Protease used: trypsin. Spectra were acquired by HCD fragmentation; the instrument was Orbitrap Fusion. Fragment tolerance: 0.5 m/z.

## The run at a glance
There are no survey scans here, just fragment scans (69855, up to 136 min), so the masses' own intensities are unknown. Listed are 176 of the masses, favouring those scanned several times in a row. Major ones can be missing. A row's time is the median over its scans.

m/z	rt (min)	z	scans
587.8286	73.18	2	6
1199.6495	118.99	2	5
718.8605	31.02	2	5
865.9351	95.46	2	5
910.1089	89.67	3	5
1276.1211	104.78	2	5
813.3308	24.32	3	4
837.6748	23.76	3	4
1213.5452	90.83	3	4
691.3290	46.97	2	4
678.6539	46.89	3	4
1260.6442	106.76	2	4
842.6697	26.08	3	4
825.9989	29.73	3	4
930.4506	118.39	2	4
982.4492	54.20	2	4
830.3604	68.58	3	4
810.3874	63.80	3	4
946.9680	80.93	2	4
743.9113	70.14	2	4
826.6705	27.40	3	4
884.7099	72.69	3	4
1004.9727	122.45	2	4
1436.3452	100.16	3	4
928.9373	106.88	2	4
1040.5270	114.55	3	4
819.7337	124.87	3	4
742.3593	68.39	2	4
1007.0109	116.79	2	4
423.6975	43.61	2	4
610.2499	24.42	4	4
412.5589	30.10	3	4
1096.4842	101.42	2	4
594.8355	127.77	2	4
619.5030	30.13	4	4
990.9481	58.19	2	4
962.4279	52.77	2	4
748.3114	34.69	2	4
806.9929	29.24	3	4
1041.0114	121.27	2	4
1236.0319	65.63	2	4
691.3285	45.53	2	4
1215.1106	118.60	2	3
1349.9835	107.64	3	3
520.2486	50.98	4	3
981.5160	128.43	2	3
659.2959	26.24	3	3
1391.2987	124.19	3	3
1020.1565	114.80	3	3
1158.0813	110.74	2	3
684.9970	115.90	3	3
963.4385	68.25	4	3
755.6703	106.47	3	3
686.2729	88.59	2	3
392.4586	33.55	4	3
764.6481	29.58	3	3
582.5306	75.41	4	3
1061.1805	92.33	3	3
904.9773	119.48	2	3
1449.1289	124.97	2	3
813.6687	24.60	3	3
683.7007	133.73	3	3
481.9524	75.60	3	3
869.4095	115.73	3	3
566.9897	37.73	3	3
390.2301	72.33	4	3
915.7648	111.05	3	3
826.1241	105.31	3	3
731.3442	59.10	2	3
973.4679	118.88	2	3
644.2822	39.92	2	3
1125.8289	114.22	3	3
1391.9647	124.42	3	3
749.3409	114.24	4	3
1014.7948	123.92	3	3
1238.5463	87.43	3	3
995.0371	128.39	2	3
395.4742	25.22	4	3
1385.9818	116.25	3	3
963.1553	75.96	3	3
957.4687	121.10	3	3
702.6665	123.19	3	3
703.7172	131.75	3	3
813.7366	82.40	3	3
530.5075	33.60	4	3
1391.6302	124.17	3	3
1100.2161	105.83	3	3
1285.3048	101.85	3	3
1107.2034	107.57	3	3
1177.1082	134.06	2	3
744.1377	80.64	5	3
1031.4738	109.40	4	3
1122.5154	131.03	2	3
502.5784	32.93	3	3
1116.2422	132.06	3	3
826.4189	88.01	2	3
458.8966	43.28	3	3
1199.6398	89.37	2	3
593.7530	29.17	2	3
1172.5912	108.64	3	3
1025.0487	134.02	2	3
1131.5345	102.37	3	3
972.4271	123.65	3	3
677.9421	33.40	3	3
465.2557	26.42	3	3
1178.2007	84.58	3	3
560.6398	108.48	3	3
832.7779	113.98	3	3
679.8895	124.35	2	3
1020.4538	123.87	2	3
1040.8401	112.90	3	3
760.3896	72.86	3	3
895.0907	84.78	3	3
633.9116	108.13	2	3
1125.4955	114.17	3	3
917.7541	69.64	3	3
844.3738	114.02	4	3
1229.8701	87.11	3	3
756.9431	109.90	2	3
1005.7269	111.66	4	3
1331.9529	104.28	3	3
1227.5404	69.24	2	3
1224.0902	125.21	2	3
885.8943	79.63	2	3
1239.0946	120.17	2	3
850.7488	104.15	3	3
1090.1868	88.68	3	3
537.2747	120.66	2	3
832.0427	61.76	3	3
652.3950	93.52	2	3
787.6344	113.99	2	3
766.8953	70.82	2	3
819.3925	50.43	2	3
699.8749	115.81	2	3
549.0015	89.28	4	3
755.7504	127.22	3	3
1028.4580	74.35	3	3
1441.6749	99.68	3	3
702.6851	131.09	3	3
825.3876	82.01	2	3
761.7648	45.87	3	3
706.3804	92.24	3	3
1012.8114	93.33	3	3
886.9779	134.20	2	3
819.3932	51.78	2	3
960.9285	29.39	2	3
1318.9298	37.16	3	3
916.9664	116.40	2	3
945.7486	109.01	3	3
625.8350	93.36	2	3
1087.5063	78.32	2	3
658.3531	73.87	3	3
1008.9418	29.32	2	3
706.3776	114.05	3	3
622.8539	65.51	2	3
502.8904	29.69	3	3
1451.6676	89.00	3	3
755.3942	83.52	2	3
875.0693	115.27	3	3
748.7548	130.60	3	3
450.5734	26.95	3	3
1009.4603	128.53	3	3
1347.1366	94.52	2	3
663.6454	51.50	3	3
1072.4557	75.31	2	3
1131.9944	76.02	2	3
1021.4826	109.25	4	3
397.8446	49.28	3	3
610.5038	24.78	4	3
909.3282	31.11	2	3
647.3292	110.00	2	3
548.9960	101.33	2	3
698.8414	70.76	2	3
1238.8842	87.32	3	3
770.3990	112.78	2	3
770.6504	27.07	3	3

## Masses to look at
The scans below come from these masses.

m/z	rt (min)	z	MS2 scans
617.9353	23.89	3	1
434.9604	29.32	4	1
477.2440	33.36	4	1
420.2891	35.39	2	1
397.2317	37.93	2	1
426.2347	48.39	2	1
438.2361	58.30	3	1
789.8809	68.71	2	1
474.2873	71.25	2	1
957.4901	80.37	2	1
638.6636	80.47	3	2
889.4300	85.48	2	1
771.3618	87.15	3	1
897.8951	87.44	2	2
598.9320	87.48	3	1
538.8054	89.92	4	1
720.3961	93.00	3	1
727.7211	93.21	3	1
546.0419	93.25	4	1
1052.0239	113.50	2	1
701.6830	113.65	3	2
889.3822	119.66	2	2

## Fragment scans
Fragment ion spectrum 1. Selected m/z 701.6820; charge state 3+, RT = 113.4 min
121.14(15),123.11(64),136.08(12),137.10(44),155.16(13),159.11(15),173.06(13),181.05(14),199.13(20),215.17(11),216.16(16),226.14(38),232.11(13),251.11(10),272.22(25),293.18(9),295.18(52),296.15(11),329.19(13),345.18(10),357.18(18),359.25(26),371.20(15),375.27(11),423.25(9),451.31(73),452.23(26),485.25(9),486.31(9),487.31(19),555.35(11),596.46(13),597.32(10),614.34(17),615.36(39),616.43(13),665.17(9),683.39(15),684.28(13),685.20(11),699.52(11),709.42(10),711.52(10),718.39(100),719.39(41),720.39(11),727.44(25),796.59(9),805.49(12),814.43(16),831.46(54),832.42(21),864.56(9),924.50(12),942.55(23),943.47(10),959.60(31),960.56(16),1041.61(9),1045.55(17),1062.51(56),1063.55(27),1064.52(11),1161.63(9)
Peak annotations: {"272.22": "y2", "359.25": "y3", "487.31": "y4", "615.36": "y5", "718.39": "y6", "831.46": "y7", "959.60": "y8", "1062.51": "y9", "1161.63": "y10", "173.06": "b2", "357.18": "b4", "485.25": "b5", "614.34": "b6", "727.44": "b7", "814.43": "b8", "942.55": "b9", "1041.61": "b10", "1045.55": "y9-NH3", "155.16": "b2-H2O", "226.14": "b3-H2O", "709.42": "b7-H2O", "924.50": "b9-H2O", "216.16": "a3", "616.43": "y5 isotope", "719.39": "y6 isotope", "832.42": "y7 isotope", "943.47": "b9 isotope", "960.56": "y8 isotope", "1063.55": "y9 isotope"}
Proposed sequence: ATALQEISQVCQLCQQSPR
How sure: 90%

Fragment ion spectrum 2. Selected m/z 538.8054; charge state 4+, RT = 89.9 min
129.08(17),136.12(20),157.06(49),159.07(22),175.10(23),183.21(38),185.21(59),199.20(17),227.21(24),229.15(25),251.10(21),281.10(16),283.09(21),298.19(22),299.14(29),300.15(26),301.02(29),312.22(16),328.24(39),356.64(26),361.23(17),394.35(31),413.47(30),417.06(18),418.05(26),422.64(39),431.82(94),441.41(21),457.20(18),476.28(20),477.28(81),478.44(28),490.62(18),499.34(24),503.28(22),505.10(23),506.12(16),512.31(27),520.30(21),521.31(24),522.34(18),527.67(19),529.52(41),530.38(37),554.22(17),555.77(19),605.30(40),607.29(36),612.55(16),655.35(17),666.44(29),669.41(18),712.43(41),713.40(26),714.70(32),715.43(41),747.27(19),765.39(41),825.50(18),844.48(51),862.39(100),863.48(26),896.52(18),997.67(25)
Peak annotations: {"175.10": "y1", "312.22": "y2", "441.41": "y3", "554.22": "y4", "655.35": "y5", "328.24": "y5++", "712.43": "y6", "825.50": "y7", "413.47": "y7++", "896.52": "y8", "997.67": "y9", "499.34": "y9++", "555.77": "y10++", "612.55": "y11++", "159.07": "b2", "605.30": "b6", "521.31": "b10++", "512.31": "b10-H2O++", "157.06": "y1-H2O or y2++"}
Proposed sequence: SANKGM[Oxidation]PILLLTALGTIEHR picked at isotope +1
How sure: 98%

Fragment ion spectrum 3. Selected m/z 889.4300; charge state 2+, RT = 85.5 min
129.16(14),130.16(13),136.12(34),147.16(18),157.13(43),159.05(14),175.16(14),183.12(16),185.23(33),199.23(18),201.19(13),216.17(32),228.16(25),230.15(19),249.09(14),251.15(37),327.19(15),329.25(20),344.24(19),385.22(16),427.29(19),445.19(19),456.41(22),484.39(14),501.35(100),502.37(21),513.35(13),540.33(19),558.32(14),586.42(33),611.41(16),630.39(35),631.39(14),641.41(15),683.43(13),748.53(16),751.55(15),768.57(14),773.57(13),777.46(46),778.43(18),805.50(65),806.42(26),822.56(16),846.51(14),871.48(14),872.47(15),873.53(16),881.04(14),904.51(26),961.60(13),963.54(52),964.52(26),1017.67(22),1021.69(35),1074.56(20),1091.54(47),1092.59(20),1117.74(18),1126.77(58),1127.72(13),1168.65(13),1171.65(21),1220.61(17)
Peak annotations: {"175.16": "y1", "501.35": "y5", "630.39": "y6", "777.46": "y7", "963.54": "y8", "1091.54": "y9", "1220.61": "y10", "216.17": "b2", "344.24": "b3", "445.19": "b4", "558.32": "b5", "157.13": "y1-H2O", "228.16": "y2-H2O", "329.25": "y3-H2O", "1074.56": "y9-NH3", "327.19": "b3-NH3", "427.29": "b4-H2O", "540.33": "b5-H2O", "159.05": "imm. W", "502.37": "y5 isotope", "631.39": "y6 isotope", "778.43": "y7 isotope", "964.52": "y8 isotope", "1092.59": "y9 isotope"}
Proposed sequence: SQQTLEQWFEPGTAR
How sure: 99%

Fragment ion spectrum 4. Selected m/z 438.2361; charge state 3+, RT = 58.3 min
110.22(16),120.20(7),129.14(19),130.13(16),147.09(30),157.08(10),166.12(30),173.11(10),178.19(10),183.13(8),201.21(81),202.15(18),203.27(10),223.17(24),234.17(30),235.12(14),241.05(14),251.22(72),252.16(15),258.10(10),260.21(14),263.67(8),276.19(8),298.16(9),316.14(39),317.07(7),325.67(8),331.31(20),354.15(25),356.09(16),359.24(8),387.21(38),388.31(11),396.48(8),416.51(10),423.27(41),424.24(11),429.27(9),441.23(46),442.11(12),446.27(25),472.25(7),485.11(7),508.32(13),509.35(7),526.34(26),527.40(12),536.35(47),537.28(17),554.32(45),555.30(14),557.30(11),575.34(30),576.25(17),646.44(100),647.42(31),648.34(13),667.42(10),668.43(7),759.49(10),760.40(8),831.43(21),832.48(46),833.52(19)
Peak annotations: {"147.09": "y1", "260.21": "y2", "331.31": "y3", "166.12": "y3++", "446.27": "y4", "575.34": "y5", "646.44": "y6", "759.49": "y7", "251.22": "b2", "354.15": "b3", "441.23": "b4", "554.32": "b5", "667.42": "b6", "129.14": "y1-H2O", "429.27": "y4-NH3", "557.30": "y5-H2O", "423.27": "b4-H2O", "536.35": "b5-H2O", "223.17": "a2", "526.34": "a5", "110.22": "imm. H", "424.24": "b4-H2O isotope", "442.11": "b4 isotope", "537.28": "b5-H2O isotope", "555.30": "b5 isotope", "647.42": "y6 isotope"}
Proposed sequence: IHCSILAEDAIK
How sure: 90%

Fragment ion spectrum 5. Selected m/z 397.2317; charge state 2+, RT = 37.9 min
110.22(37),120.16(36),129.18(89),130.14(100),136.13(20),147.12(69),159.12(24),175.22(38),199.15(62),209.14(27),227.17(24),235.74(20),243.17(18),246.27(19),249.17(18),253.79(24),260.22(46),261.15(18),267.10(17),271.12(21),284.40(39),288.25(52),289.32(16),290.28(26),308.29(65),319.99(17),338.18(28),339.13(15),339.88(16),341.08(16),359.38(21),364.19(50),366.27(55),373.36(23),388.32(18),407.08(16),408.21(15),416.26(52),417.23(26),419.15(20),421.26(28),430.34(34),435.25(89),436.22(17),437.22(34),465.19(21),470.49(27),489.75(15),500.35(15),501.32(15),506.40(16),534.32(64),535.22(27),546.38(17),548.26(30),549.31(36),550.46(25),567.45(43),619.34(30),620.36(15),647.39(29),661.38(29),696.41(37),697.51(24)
Peak annotations: {"288.25": "y2", "435.25": "y3", "548.26": "y4", "619.34": "y5", "246.27": "b3", "359.38": "b4", "506.40": "b5", "147.12": "a2", "175.22": "y1 or b2", "388.32": "precursor-H2O++", "120.16": "imm. F", "436.22": "y3 isotope", "620.36": "y5 isotope"}
Proposed sequence: SSALFIR
How sure: 85%
Close rivals: LIHADPK 10%
The fragments do not clearly separate these candidates.

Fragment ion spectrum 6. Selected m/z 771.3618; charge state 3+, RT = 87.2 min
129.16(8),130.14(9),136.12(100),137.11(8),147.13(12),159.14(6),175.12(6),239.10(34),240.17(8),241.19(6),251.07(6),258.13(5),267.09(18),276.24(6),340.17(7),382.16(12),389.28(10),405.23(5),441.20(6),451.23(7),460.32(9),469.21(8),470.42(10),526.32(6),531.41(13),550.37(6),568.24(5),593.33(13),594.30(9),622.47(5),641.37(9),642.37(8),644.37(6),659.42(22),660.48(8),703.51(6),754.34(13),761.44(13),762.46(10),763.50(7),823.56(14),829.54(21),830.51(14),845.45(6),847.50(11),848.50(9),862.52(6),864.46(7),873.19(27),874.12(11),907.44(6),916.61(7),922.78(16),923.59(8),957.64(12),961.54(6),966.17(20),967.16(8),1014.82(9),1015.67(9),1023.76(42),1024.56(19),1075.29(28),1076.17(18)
Peak annotations: {"147.13": "y1", "276.24": "y2", "389.28": "y3", "460.32": "y4", "531.41": "y5", "659.42": "y6", "829.54": "y8", "957.64": "y9", "703.51": "y13++", "823.56": "y15++", "873.19": "y16++", "922.78": "y17++", "966.17": "y18++", "1023.76": "y19++", "1075.29": "y20++", "267.09": "b2", "382.16": "b3", "469.21": "b4", "907.44": "b8", "129.16": "y1-H2O", "130.14": "y1-NH3", "258.13": "y2-H2O", "641.37": "y6-H2O", "451.23": "b4-H2O", "239.10": "a2", "441.20": "a4", "136.12": "imm. Y", "660.48": "y6 isotope", "830.51": "y8 isotope"}
Proposed sequence: YCDSVVCHIN[+0.9840]GYQGIQAALEK
How sure: 85%

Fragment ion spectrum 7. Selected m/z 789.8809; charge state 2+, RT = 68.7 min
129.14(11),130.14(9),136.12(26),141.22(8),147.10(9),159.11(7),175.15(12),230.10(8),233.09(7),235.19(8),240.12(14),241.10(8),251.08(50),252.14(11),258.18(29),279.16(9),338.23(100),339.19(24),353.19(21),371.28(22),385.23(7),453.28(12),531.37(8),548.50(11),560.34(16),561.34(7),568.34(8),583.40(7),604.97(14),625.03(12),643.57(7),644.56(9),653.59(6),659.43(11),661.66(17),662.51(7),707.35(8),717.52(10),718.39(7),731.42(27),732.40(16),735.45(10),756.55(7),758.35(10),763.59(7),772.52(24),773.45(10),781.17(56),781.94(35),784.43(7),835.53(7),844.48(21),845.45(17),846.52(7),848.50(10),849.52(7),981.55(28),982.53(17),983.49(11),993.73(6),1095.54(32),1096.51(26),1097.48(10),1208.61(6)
Peak annotations: {"175.15": "y1", "338.23": "y2", "453.28": "y3", "568.34": "y4", "731.42": "y5", "844.48": "y6", "981.55": "y7", "1095.54": "y8", "548.50": "y8++", "1208.61": "y9", "604.97": "y9++", "661.66": "y10++", "258.18": "b2", "371.28": "b3", "735.45": "b6", "848.50": "b7", "240.12": "b2-H2O", "353.19": "b3-H2O", "717.52": "b6-H2O", "993.73": "b8-H2O", "230.10": "a2", "781.17": "precursor-H2O++", "136.12": "imm. Y", "732.40": "y5 isotope", "849.52": "b7 isotope", "982.53": "y7 isotope", "1096.51": "y8 isotope"}
Proposed sequence: EQLLNHLYDDYR
How sure: 99%

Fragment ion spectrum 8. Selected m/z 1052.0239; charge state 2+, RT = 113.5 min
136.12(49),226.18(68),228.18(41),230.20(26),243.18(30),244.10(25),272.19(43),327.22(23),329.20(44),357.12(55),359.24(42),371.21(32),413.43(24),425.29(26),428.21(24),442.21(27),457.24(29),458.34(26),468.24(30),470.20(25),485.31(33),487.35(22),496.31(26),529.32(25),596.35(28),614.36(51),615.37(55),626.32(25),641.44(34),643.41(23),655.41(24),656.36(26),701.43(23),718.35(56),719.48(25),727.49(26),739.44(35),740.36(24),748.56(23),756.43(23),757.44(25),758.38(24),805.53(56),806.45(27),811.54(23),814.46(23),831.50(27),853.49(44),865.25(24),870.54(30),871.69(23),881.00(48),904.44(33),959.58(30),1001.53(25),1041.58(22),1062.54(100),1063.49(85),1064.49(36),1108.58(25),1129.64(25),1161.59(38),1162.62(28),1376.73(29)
The same neutral mass as scan 1, at another charge and at about the same time. Shared peaks include scan 1's y3, y4, y5, y6, y7, y8, y9 and y10.
Peak annotations: {"272.19": "y2", "359.24": "y3", "487.35": "y4", "615.37": "y5", "718.35": "y6", "831.50": "y7", "959.58": "y8", "1062.54": "y9", "1161.59": "y10", "1376.73": "y12", "357.12": "b4", "485.31": "b5", "614.36": "b6", "727.49": "b7", "814.46": "b8", "1041.58": "b10", "470.20": "y4-NH3", "701.43": "y6-NH3", "226.18": "b3-H2O", "468.24": "b5-NH3", "596.35": "b6-H2O", "457.24": "a5", "719.48": "y6 isotope", "1063.49": "y9 isotope", "1162.62": "y10 isotope"}
Proposed sequence: ATALQEISQVCQLCQQSPR
How sure: 90%

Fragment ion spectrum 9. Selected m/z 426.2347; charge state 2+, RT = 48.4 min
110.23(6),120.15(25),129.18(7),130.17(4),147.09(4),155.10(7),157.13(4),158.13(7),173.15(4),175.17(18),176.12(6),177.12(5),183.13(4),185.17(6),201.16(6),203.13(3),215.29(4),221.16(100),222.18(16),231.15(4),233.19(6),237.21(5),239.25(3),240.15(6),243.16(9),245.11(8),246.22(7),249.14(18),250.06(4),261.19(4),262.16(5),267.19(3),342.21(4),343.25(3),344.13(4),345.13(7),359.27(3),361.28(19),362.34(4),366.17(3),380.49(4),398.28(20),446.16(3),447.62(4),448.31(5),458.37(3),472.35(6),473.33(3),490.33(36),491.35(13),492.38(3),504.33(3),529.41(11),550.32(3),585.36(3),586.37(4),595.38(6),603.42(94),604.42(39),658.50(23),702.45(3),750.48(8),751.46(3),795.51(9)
Peak annotations: {"175.17": "y1", "262.16": "y2", "361.28": "y3", "490.33": "y4", "603.42": "y5", "750.48": "y6", "249.14": "b2", "491.35": "b4", "157.13": "y1-H2O", "158.13": "y1-NH3", "472.35": "y4-H2O", "585.36": "y5-H2O", "586.37": "y5-NH3", "231.15": "b2-H2O", "221.16": "a2", "120.15": "imm. F", "492.38": "b4 isotope", "604.42": "y5 isotope", "751.46": "y6 isotope"}
Proposed sequence: TFLEVSR
How sure: 99%

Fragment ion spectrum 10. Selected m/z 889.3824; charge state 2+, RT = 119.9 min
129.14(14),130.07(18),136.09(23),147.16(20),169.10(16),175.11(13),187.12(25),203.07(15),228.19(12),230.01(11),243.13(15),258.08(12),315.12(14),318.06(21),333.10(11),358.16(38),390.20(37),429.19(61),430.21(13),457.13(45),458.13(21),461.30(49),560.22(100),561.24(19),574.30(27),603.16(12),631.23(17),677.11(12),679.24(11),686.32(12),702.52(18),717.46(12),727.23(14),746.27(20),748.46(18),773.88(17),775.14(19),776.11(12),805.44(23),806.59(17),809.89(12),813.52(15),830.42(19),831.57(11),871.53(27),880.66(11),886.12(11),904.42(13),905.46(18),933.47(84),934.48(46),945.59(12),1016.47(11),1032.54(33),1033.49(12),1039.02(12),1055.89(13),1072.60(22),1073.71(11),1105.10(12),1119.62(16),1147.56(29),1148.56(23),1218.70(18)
Peak annotations: {"147.16": "y1", "333.10": "y3", "390.20": "y4", "461.30": "y5", "574.30": "y6", "702.52": "y7", "830.42": "y8", "933.47": "y9", "1032.54": "y10", "1147.56": "y11", "1218.70": "y12", "243.13": "b2", "358.16": "b3", "457.13": "b4", "560.22": "b5", "631.23": "b6", "746.27": "b7", "129.14": "y1-H2O", "130.07": "y1-NH3", "429.19": "a4", "603.16": "a6", "880.66": "precursor-H2O++", "561.24": "b5 isotope", "831.57": "y8 isotope", "934.48": "y9 isotope", "1033.49": "y10 isotope", "1148.56": "y11 isotope"}
Proposed sequence: [-17.0265]-QMDVCADVCQQIAGGEK
How sure: 90%

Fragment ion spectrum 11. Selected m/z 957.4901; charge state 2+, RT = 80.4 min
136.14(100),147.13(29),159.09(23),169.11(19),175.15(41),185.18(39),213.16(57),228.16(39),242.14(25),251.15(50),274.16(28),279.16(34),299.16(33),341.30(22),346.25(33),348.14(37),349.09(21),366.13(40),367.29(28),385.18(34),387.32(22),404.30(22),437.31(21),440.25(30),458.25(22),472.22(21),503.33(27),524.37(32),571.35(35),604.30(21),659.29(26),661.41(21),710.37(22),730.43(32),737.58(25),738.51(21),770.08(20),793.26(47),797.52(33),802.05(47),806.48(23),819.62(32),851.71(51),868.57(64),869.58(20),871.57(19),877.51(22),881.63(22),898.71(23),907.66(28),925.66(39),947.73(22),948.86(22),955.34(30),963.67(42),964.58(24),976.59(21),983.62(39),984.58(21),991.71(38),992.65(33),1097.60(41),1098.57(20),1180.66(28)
Peak annotations: {"175.15": "y1", "274.16": "y2", "387.32": "y3", "524.37": "y4", "710.37": "y5", "797.52": "y6", "868.57": "y7", "983.62": "y8", "1097.60": "y9", "802.05": "y13++", "851.71": "y14++", "213.16": "b2", "440.25": "b4", "571.35": "b5", "185.18": "a2", "948.86": "precursor-H2O++", "159.09": "imm. W", "869.58": "y7 isotope", "984.58": "y8 isotope", "1098.57": "y9 isotope"}
Proposed sequence: VLVQMVM[Oxidation]NDASWHLVR
How sure: 75%
Close rivals: VLVQM[Oxidation]VMNDASWHLVR 25%
The doubt is over which residue is modified.

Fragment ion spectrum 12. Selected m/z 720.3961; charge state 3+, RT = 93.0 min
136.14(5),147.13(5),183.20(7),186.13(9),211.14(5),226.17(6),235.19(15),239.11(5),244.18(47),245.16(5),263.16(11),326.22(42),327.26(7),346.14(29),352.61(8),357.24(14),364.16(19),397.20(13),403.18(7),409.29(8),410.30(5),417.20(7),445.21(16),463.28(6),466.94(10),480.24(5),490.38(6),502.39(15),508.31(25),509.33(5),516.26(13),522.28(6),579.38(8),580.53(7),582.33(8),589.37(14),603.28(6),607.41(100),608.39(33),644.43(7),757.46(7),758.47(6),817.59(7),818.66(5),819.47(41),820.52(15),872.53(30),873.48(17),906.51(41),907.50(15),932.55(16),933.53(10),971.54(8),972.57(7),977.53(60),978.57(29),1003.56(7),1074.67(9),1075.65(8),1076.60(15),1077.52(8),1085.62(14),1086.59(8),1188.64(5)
Peak annotations: {"147.13": "y1", "244.18": "y2", "357.24": "y3", "757.46": "y7", "872.53": "y8", "971.54": "y9", "1085.62": "y10", "239.11": "b2", "409.29": "b4", "508.31": "b5", "607.41": "b6", "352.61": "b7++", "817.59": "b8", "466.94": "b9++", "1003.56": "b10", "502.39": "b10++", "1074.67": "b11", "1188.64": "b12", "644.43": "b13++", "226.17": "y2-H2O", "490.38": "b5-H2O", "589.37": "b6-H2O", "211.14": "a2", "932.55": "b9 or y18++", "509.33": "b5 isotope", "608.39": "b6 isotope", "873.48": "y8 isotope", "1075.65": "b11 isotope", "1086.59": "y10 isotope"}
Proposed sequence: HTGLVVPLDAANVDTDAIIPK
How sure: 99%

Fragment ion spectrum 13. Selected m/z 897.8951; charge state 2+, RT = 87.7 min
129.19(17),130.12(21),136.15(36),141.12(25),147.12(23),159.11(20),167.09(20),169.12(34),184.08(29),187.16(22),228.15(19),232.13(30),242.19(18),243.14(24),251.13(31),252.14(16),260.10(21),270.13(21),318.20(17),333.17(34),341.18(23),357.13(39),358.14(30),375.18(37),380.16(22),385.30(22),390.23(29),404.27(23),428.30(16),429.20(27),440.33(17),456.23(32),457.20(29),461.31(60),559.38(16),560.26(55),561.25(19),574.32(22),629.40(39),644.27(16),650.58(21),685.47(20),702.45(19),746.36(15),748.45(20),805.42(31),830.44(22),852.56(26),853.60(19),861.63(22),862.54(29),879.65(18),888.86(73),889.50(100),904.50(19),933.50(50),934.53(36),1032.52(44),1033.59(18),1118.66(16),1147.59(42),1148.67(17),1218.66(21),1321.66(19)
Relative to scan 10, this peptide measures about 17.03 Da heavier. Recurring here: that scan's y5, y6, y7, y8, y9, y10, y11 and y12. Moved by the same mass: that scan's b2 to 260.10, b3 to 375.18.
Peak annotations: {"147.12": "y1", "333.17": "y3", "390.23": "y4", "461.31": "y5", "574.32": "y6", "702.45": "y7", "830.44": "y8", "933.50": "y9", "1032.52": "y10", "1147.59": "y11", "1218.66": "y12", "1321.66": "y13", "260.10": "b2", "375.18": "b3", "129.19": "y1-H2O", "130.12": "y1-NH3", "685.47": "y7-NH3", "242.19": "b2-H2O", "243.14": "b2-NH3", "357.13": "b3-H2O", "456.23": "b4-H2O", "560.26": "b5-NH3", "746.36": "b7-NH3", "232.13": "a2", "888.86": "precursor-H2O++", "561.25": "b5-NH3 isotope", "934.53": "y9 isotope", "1033.59": "y10 isotope", "1148.67": "y11 isotope"}
Proposed sequence: QMDVCADVCQQIAGGEK
How sure: 90%

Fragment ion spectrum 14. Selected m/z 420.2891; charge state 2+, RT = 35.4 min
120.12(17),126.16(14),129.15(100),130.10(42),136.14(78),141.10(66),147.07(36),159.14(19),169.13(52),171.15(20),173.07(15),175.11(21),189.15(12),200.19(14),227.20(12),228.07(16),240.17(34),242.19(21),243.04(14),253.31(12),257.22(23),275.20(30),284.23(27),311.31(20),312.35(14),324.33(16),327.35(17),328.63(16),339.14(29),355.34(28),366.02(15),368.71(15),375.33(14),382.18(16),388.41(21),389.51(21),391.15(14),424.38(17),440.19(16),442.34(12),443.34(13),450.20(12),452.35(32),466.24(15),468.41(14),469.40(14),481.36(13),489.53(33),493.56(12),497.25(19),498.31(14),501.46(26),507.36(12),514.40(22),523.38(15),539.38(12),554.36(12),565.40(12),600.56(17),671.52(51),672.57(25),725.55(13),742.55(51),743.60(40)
Peak annotations: {"147.07": "y1", "275.20": "y2", "388.41": "y3", "501.46": "y4", "242.19": "b2", "339.14": "b3", "452.35": "b4", "565.40": "b5", "129.15": "y1-H2O", "257.22": "y2-H2O", "311.31": "a3"}
Proposed sequence: KLPLIQK
How sure: 40%
Close rivals: KIPLLQK 40%; LKIPIGAK 5%; QPILLKK 5%

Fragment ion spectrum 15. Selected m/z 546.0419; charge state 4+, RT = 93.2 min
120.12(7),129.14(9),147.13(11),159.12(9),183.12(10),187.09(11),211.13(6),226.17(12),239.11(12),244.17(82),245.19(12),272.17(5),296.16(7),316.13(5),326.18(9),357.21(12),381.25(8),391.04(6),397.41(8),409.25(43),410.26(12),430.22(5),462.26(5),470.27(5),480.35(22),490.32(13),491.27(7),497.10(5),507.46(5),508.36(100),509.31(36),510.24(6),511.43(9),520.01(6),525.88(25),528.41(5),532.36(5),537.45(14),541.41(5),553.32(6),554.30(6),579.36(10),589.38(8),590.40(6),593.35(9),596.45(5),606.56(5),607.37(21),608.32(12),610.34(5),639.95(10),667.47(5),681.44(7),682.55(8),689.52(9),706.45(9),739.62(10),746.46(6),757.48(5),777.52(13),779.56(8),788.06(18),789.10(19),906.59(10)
Relative to scan 12, the neutral mass is about 21.97 Da heavier. Recurring here: scan 12's b2, b4, b5, b6, y1, y2 and y3.
Peak annotations: {"147.13": "y1", "244.17": "y2", "357.21": "y3", "470.27": "y4", "541.41": "y5", "554.30": "y10++", "739.62": "y14++", "788.06": "y15++", "239.11": "b2", "120.12": "b2++", "296.16": "b3", "409.25": "b4", "508.36": "b5", "607.37": "b6", "129.14": "y1-H2O", "226.17": "y2-H2O", "490.32": "b5-H2O", "589.38": "b6-H2O", "211.13": "a2", "480.35": "a5", "579.36": "a6", "410.26": "b4 isotope", "509.31": "b5 isotope"}
Proposed sequence: HTGLVVPLDAANVDTDAIIPK + a sodium ion in place of a proton (+21.982 Da) (site open)
How sure: 90%

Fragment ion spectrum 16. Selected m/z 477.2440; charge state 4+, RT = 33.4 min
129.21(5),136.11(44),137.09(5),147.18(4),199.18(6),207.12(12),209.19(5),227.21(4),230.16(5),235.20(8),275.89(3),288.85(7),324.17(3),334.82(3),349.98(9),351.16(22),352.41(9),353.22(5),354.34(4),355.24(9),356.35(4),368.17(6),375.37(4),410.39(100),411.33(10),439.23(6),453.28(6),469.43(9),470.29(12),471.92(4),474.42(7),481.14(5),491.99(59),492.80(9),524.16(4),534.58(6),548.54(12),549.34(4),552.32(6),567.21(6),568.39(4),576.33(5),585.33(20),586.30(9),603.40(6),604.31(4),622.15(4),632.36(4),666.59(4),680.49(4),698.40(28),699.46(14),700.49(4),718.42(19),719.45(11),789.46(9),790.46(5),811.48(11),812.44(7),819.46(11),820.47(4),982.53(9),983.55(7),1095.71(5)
Peak annotations: {"147.18": "y1", "355.24": "y3", "470.29": "y4", "585.33": "y5", "698.40": "y6", "349.98": "y6++", "811.48": "y7", "351.16": "b3", "576.33": "b5", "288.85": "b5++", "819.46": "b7", "410.39": "b7++", "982.53": "b8", "491.99": "b8++", "1095.71": "b9", "548.54": "b9++", "453.28": "y4-NH3", "567.21": "y5-H2O", "136.11": "imm. Y", "586.30": "y5 isotope", "699.46": "y6 isotope", "812.44": "y7 isotope", "820.47": "b7 isotope", "983.55": "b8 isotope"}
Proposed sequence: RGHPQQDYLIIDDHAK
How sure: 99%

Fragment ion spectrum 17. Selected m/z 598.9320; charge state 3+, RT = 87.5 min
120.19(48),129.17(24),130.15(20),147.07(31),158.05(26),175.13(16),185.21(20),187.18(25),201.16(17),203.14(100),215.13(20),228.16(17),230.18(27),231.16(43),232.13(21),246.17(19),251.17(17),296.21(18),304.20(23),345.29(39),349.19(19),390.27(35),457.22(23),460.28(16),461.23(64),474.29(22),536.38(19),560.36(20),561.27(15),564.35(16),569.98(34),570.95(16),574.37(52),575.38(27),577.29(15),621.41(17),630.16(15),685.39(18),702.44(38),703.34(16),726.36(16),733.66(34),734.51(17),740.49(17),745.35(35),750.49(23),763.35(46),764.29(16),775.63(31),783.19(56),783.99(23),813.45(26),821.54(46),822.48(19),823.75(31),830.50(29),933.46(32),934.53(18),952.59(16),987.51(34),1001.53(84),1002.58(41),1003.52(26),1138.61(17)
The same neutral mass as scan 13, in a different charge state and at about the same time. Shared peaks include scan 13's y1, y4, y5, y6, y7, y8 and y9.
Peak annotations: {"147.07": "y1", "390.27": "y4", "461.23": "y5", "231.16": "y5++", "574.37": "y6", "702.44": "y7", "830.50": "y8", "933.46": "y9", "474.29": "b4", "577.29": "b5", "763.35": "b7", "129.17": "y1-H2O", "685.39": "y7-NH3", "813.45": "y8-NH3", "457.22": "b4-NH3", "745.35": "b7-H2O", "764.29": "b7 isotope", "934.53": "y9 isotope"}
Proposed sequence: QMDVCADVCQQIAGGEK
How sure: 90%

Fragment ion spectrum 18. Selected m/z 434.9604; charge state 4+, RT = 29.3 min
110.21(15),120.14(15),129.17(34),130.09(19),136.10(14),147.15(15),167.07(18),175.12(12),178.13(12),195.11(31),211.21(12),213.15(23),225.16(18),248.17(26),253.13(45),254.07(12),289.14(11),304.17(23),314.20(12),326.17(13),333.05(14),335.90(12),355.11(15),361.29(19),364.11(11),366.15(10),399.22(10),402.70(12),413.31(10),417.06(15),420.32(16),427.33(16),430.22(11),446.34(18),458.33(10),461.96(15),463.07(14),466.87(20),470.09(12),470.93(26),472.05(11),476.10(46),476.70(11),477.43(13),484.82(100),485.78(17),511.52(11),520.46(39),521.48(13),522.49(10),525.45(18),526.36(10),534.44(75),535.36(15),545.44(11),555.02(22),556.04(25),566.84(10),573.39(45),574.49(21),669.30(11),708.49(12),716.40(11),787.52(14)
Peak annotations: {"147.15": "y1", "248.17": "y2", "361.29": "y3", "573.39": "y5", "335.90": "y6++", "253.13": "b2", "420.32": "b7++", "484.82": "b8++", "534.44": "b9++", "129.17": "y1-H2O", "458.33": "y4-H2O", "225.16": "a2", "110.21": "imm. H", "574.49": "y5 isotope"}
Proposed sequence: DHSNNDREVPPDLTK
How sure: 99%

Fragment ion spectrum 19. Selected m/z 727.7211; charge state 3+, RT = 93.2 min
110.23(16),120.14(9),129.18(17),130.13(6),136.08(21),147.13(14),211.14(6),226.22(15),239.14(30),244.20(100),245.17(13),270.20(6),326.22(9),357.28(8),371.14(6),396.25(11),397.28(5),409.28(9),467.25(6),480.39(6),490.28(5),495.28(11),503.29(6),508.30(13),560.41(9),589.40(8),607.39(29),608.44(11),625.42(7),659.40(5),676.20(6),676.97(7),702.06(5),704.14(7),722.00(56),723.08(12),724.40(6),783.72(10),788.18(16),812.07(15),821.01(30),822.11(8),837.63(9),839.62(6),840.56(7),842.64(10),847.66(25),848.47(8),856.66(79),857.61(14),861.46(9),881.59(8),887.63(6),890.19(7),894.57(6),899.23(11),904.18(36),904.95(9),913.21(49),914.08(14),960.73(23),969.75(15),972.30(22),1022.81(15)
The same neutral mass as scan 15, at another charge and at about the same time. A modification may sit on another residue here, which would move the fragments between the two sites. Recurring here: that scan's b2++, b4, b5, b6, y1, y2, y3 and y15++.
Peak annotations: {"147.13": "y1", "244.20": "y2", "357.28": "y3", "894.57": "y8", "625.42": "y12++", "788.18": "y15++", "837.63": "y16++", "972.30": "y19++", "1022.81": "y20++", "239.14": "b2", "120.14": "b2++", "409.28": "b4", "508.30": "b5", "607.39": "b6", "821.01": "b16++", "856.66": "b17++", "913.21": "b18++", "969.75": "b19++", "129.18": "y1-H2O", "226.22": "y2-H2O", "490.28": "b5-H2O", "589.40": "b6-H2O", "812.07": "b16-H2O++", "847.66": "b17-H2O++", "904.18": "b18-H2O++", "960.73": "b19-H2O++", "211.14": "a2", "480.39": "a5", "722.00": "precursor-H2O+++", "608.44": "b6 isotope"}
Proposed sequence: HTGLVVPLDAANVDTDAIIPK + a sodium ion in place of a proton (+21.982 Da) (site open)
How sure: 90%

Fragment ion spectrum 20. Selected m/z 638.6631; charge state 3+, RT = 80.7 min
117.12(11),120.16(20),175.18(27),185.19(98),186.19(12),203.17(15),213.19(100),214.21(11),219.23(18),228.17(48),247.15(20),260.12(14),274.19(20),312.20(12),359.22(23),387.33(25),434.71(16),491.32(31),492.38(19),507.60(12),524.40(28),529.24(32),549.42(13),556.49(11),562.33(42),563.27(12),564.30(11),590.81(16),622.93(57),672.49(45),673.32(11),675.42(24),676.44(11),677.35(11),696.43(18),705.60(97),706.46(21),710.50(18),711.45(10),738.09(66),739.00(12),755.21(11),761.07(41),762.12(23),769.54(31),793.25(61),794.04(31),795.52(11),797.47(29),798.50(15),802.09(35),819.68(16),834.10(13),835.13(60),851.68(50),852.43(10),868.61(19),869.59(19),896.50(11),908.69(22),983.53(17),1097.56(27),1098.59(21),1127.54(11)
Peak annotations: {"175.18": "y1", "274.19": "y2", "387.33": "y3", "524.40": "y4", "710.50": "y5", "797.47": "y6", "868.61": "y7", "983.53": "y8", "1097.56": "y9", "549.42": "y9++", "622.93": "y10++", "672.49": "y11++", "738.09": "y12++", "802.09": "y13++", "851.68": "y14++", "213.19": "b2", "312.20": "b3", "185.19": "a2", "711.45": "y5 isotope", "798.50": "y6 isotope", "1098.59": "y9 isotope"}
Proposed sequence: VLVQMVM[Oxidation]NDASWHLVR
How sure: 95%

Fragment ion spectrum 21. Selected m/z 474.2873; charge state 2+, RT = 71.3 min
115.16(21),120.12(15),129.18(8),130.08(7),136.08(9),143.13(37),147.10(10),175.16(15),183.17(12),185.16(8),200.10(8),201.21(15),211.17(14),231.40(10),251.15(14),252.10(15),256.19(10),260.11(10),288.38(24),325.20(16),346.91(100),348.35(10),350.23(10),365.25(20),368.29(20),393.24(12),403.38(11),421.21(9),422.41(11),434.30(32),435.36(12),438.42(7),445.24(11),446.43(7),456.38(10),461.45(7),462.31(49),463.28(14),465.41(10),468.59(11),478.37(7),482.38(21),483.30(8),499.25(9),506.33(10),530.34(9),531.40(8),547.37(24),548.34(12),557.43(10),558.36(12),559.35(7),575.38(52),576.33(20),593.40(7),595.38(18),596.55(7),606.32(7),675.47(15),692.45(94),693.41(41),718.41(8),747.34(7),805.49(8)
Peak annotations: {"368.29": "y3", "482.38": "y4", "595.38": "y5", "692.45": "y6", "346.91": "y6++", "805.49": "y7", "403.38": "y7++", "143.13": "b2", "256.19": "b3", "350.23": "y3-H2O", "115.16": "a2", "438.42": "a5", "465.41": "precursor-H2O++", "483.30": "y4 isotope", "596.55": "y5 isotope", "693.41": "y6 isotope"}
Proposed sequence: AALPLNHLV
How sure: 99%

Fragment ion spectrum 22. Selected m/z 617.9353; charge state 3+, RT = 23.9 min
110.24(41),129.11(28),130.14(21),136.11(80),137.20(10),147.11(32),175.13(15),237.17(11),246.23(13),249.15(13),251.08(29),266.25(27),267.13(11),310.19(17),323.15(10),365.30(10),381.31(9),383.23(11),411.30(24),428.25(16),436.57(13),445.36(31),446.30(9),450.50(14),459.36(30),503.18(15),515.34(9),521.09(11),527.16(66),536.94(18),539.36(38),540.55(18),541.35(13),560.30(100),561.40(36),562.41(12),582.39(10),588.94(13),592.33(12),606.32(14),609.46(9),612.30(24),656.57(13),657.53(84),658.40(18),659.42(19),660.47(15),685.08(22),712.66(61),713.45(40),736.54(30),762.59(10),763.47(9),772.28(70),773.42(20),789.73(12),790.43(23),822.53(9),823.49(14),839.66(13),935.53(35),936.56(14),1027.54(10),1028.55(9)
Peak annotations: {"147.11": "y1", "310.19": "y2", "381.31": "y3", "935.53": "y8", "536.94": "y9++", "657.53": "y12++", "527.16": "y14+++", "839.66": "y15++", "560.30": "y15+++", "175.13": "b2", "411.30": "b4", "539.36": "b5", "459.36": "b9++", "592.33": "b11++", "656.57": "b12++", "685.08": "b13++", "736.54": "b14++", "450.50": "b9-H2O++", "246.23": "a3", "772.28": "y7 or b15++", "612.30": "precursor-H2O+++", "110.24": "imm. H", "136.11": "imm. Y", "936.56": "y8 isotope"}
Proposed sequence: SSVHQPGSHYCQGCAYK
How sure: 90%

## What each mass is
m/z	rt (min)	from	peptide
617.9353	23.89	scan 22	SSVHQPGSHYCQGCAYK
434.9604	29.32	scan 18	DHSNNDREVPPDLTK
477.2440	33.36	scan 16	RGHPQQDYLIIDDHAK
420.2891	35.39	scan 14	KLPLIQK (only a guess)
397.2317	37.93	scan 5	SSALFIR
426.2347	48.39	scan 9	TFLEVSR
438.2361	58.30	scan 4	IHCSILAEDAIK
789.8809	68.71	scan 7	EQLLNHLYDDYR
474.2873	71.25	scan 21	AALPLNHLV
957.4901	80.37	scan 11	VLVQMVM[Oxidation]NDASWHLVR (site uncertain)
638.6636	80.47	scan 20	VLVQMVM[Oxidation]NDASWHLVR
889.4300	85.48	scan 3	SQQTLEQWFEPGTAR
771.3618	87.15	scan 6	YCDSVVCHIN[+0.9840]GYQGIQAALEK
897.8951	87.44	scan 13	QMDVCADVCQQIAGGEK
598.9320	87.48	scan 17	QMDVCADVCQQIAGGEK
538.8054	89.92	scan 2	SANKGM[Oxidation]PILLLTALGTIEHR picked at isotope +1
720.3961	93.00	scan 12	HTGLVVPLDAANVDTDAIIPK
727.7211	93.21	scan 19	HTGLVVPLDAANVDTDAIIPK and a sodium ion in place of a proton (+21.982 Da), position not fixed by the fragments
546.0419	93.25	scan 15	HTGLVVPLDAANVDTDAIIPK + a sodium ion in place of a proton (+21.982 Da) (site open)
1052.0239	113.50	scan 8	ATALQEISQVCQLCQQSPR
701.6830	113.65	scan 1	ATALQEISQVCQLCQQSPR
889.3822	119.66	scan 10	[-17.0265]-QMDVCADVCQQIAGGEK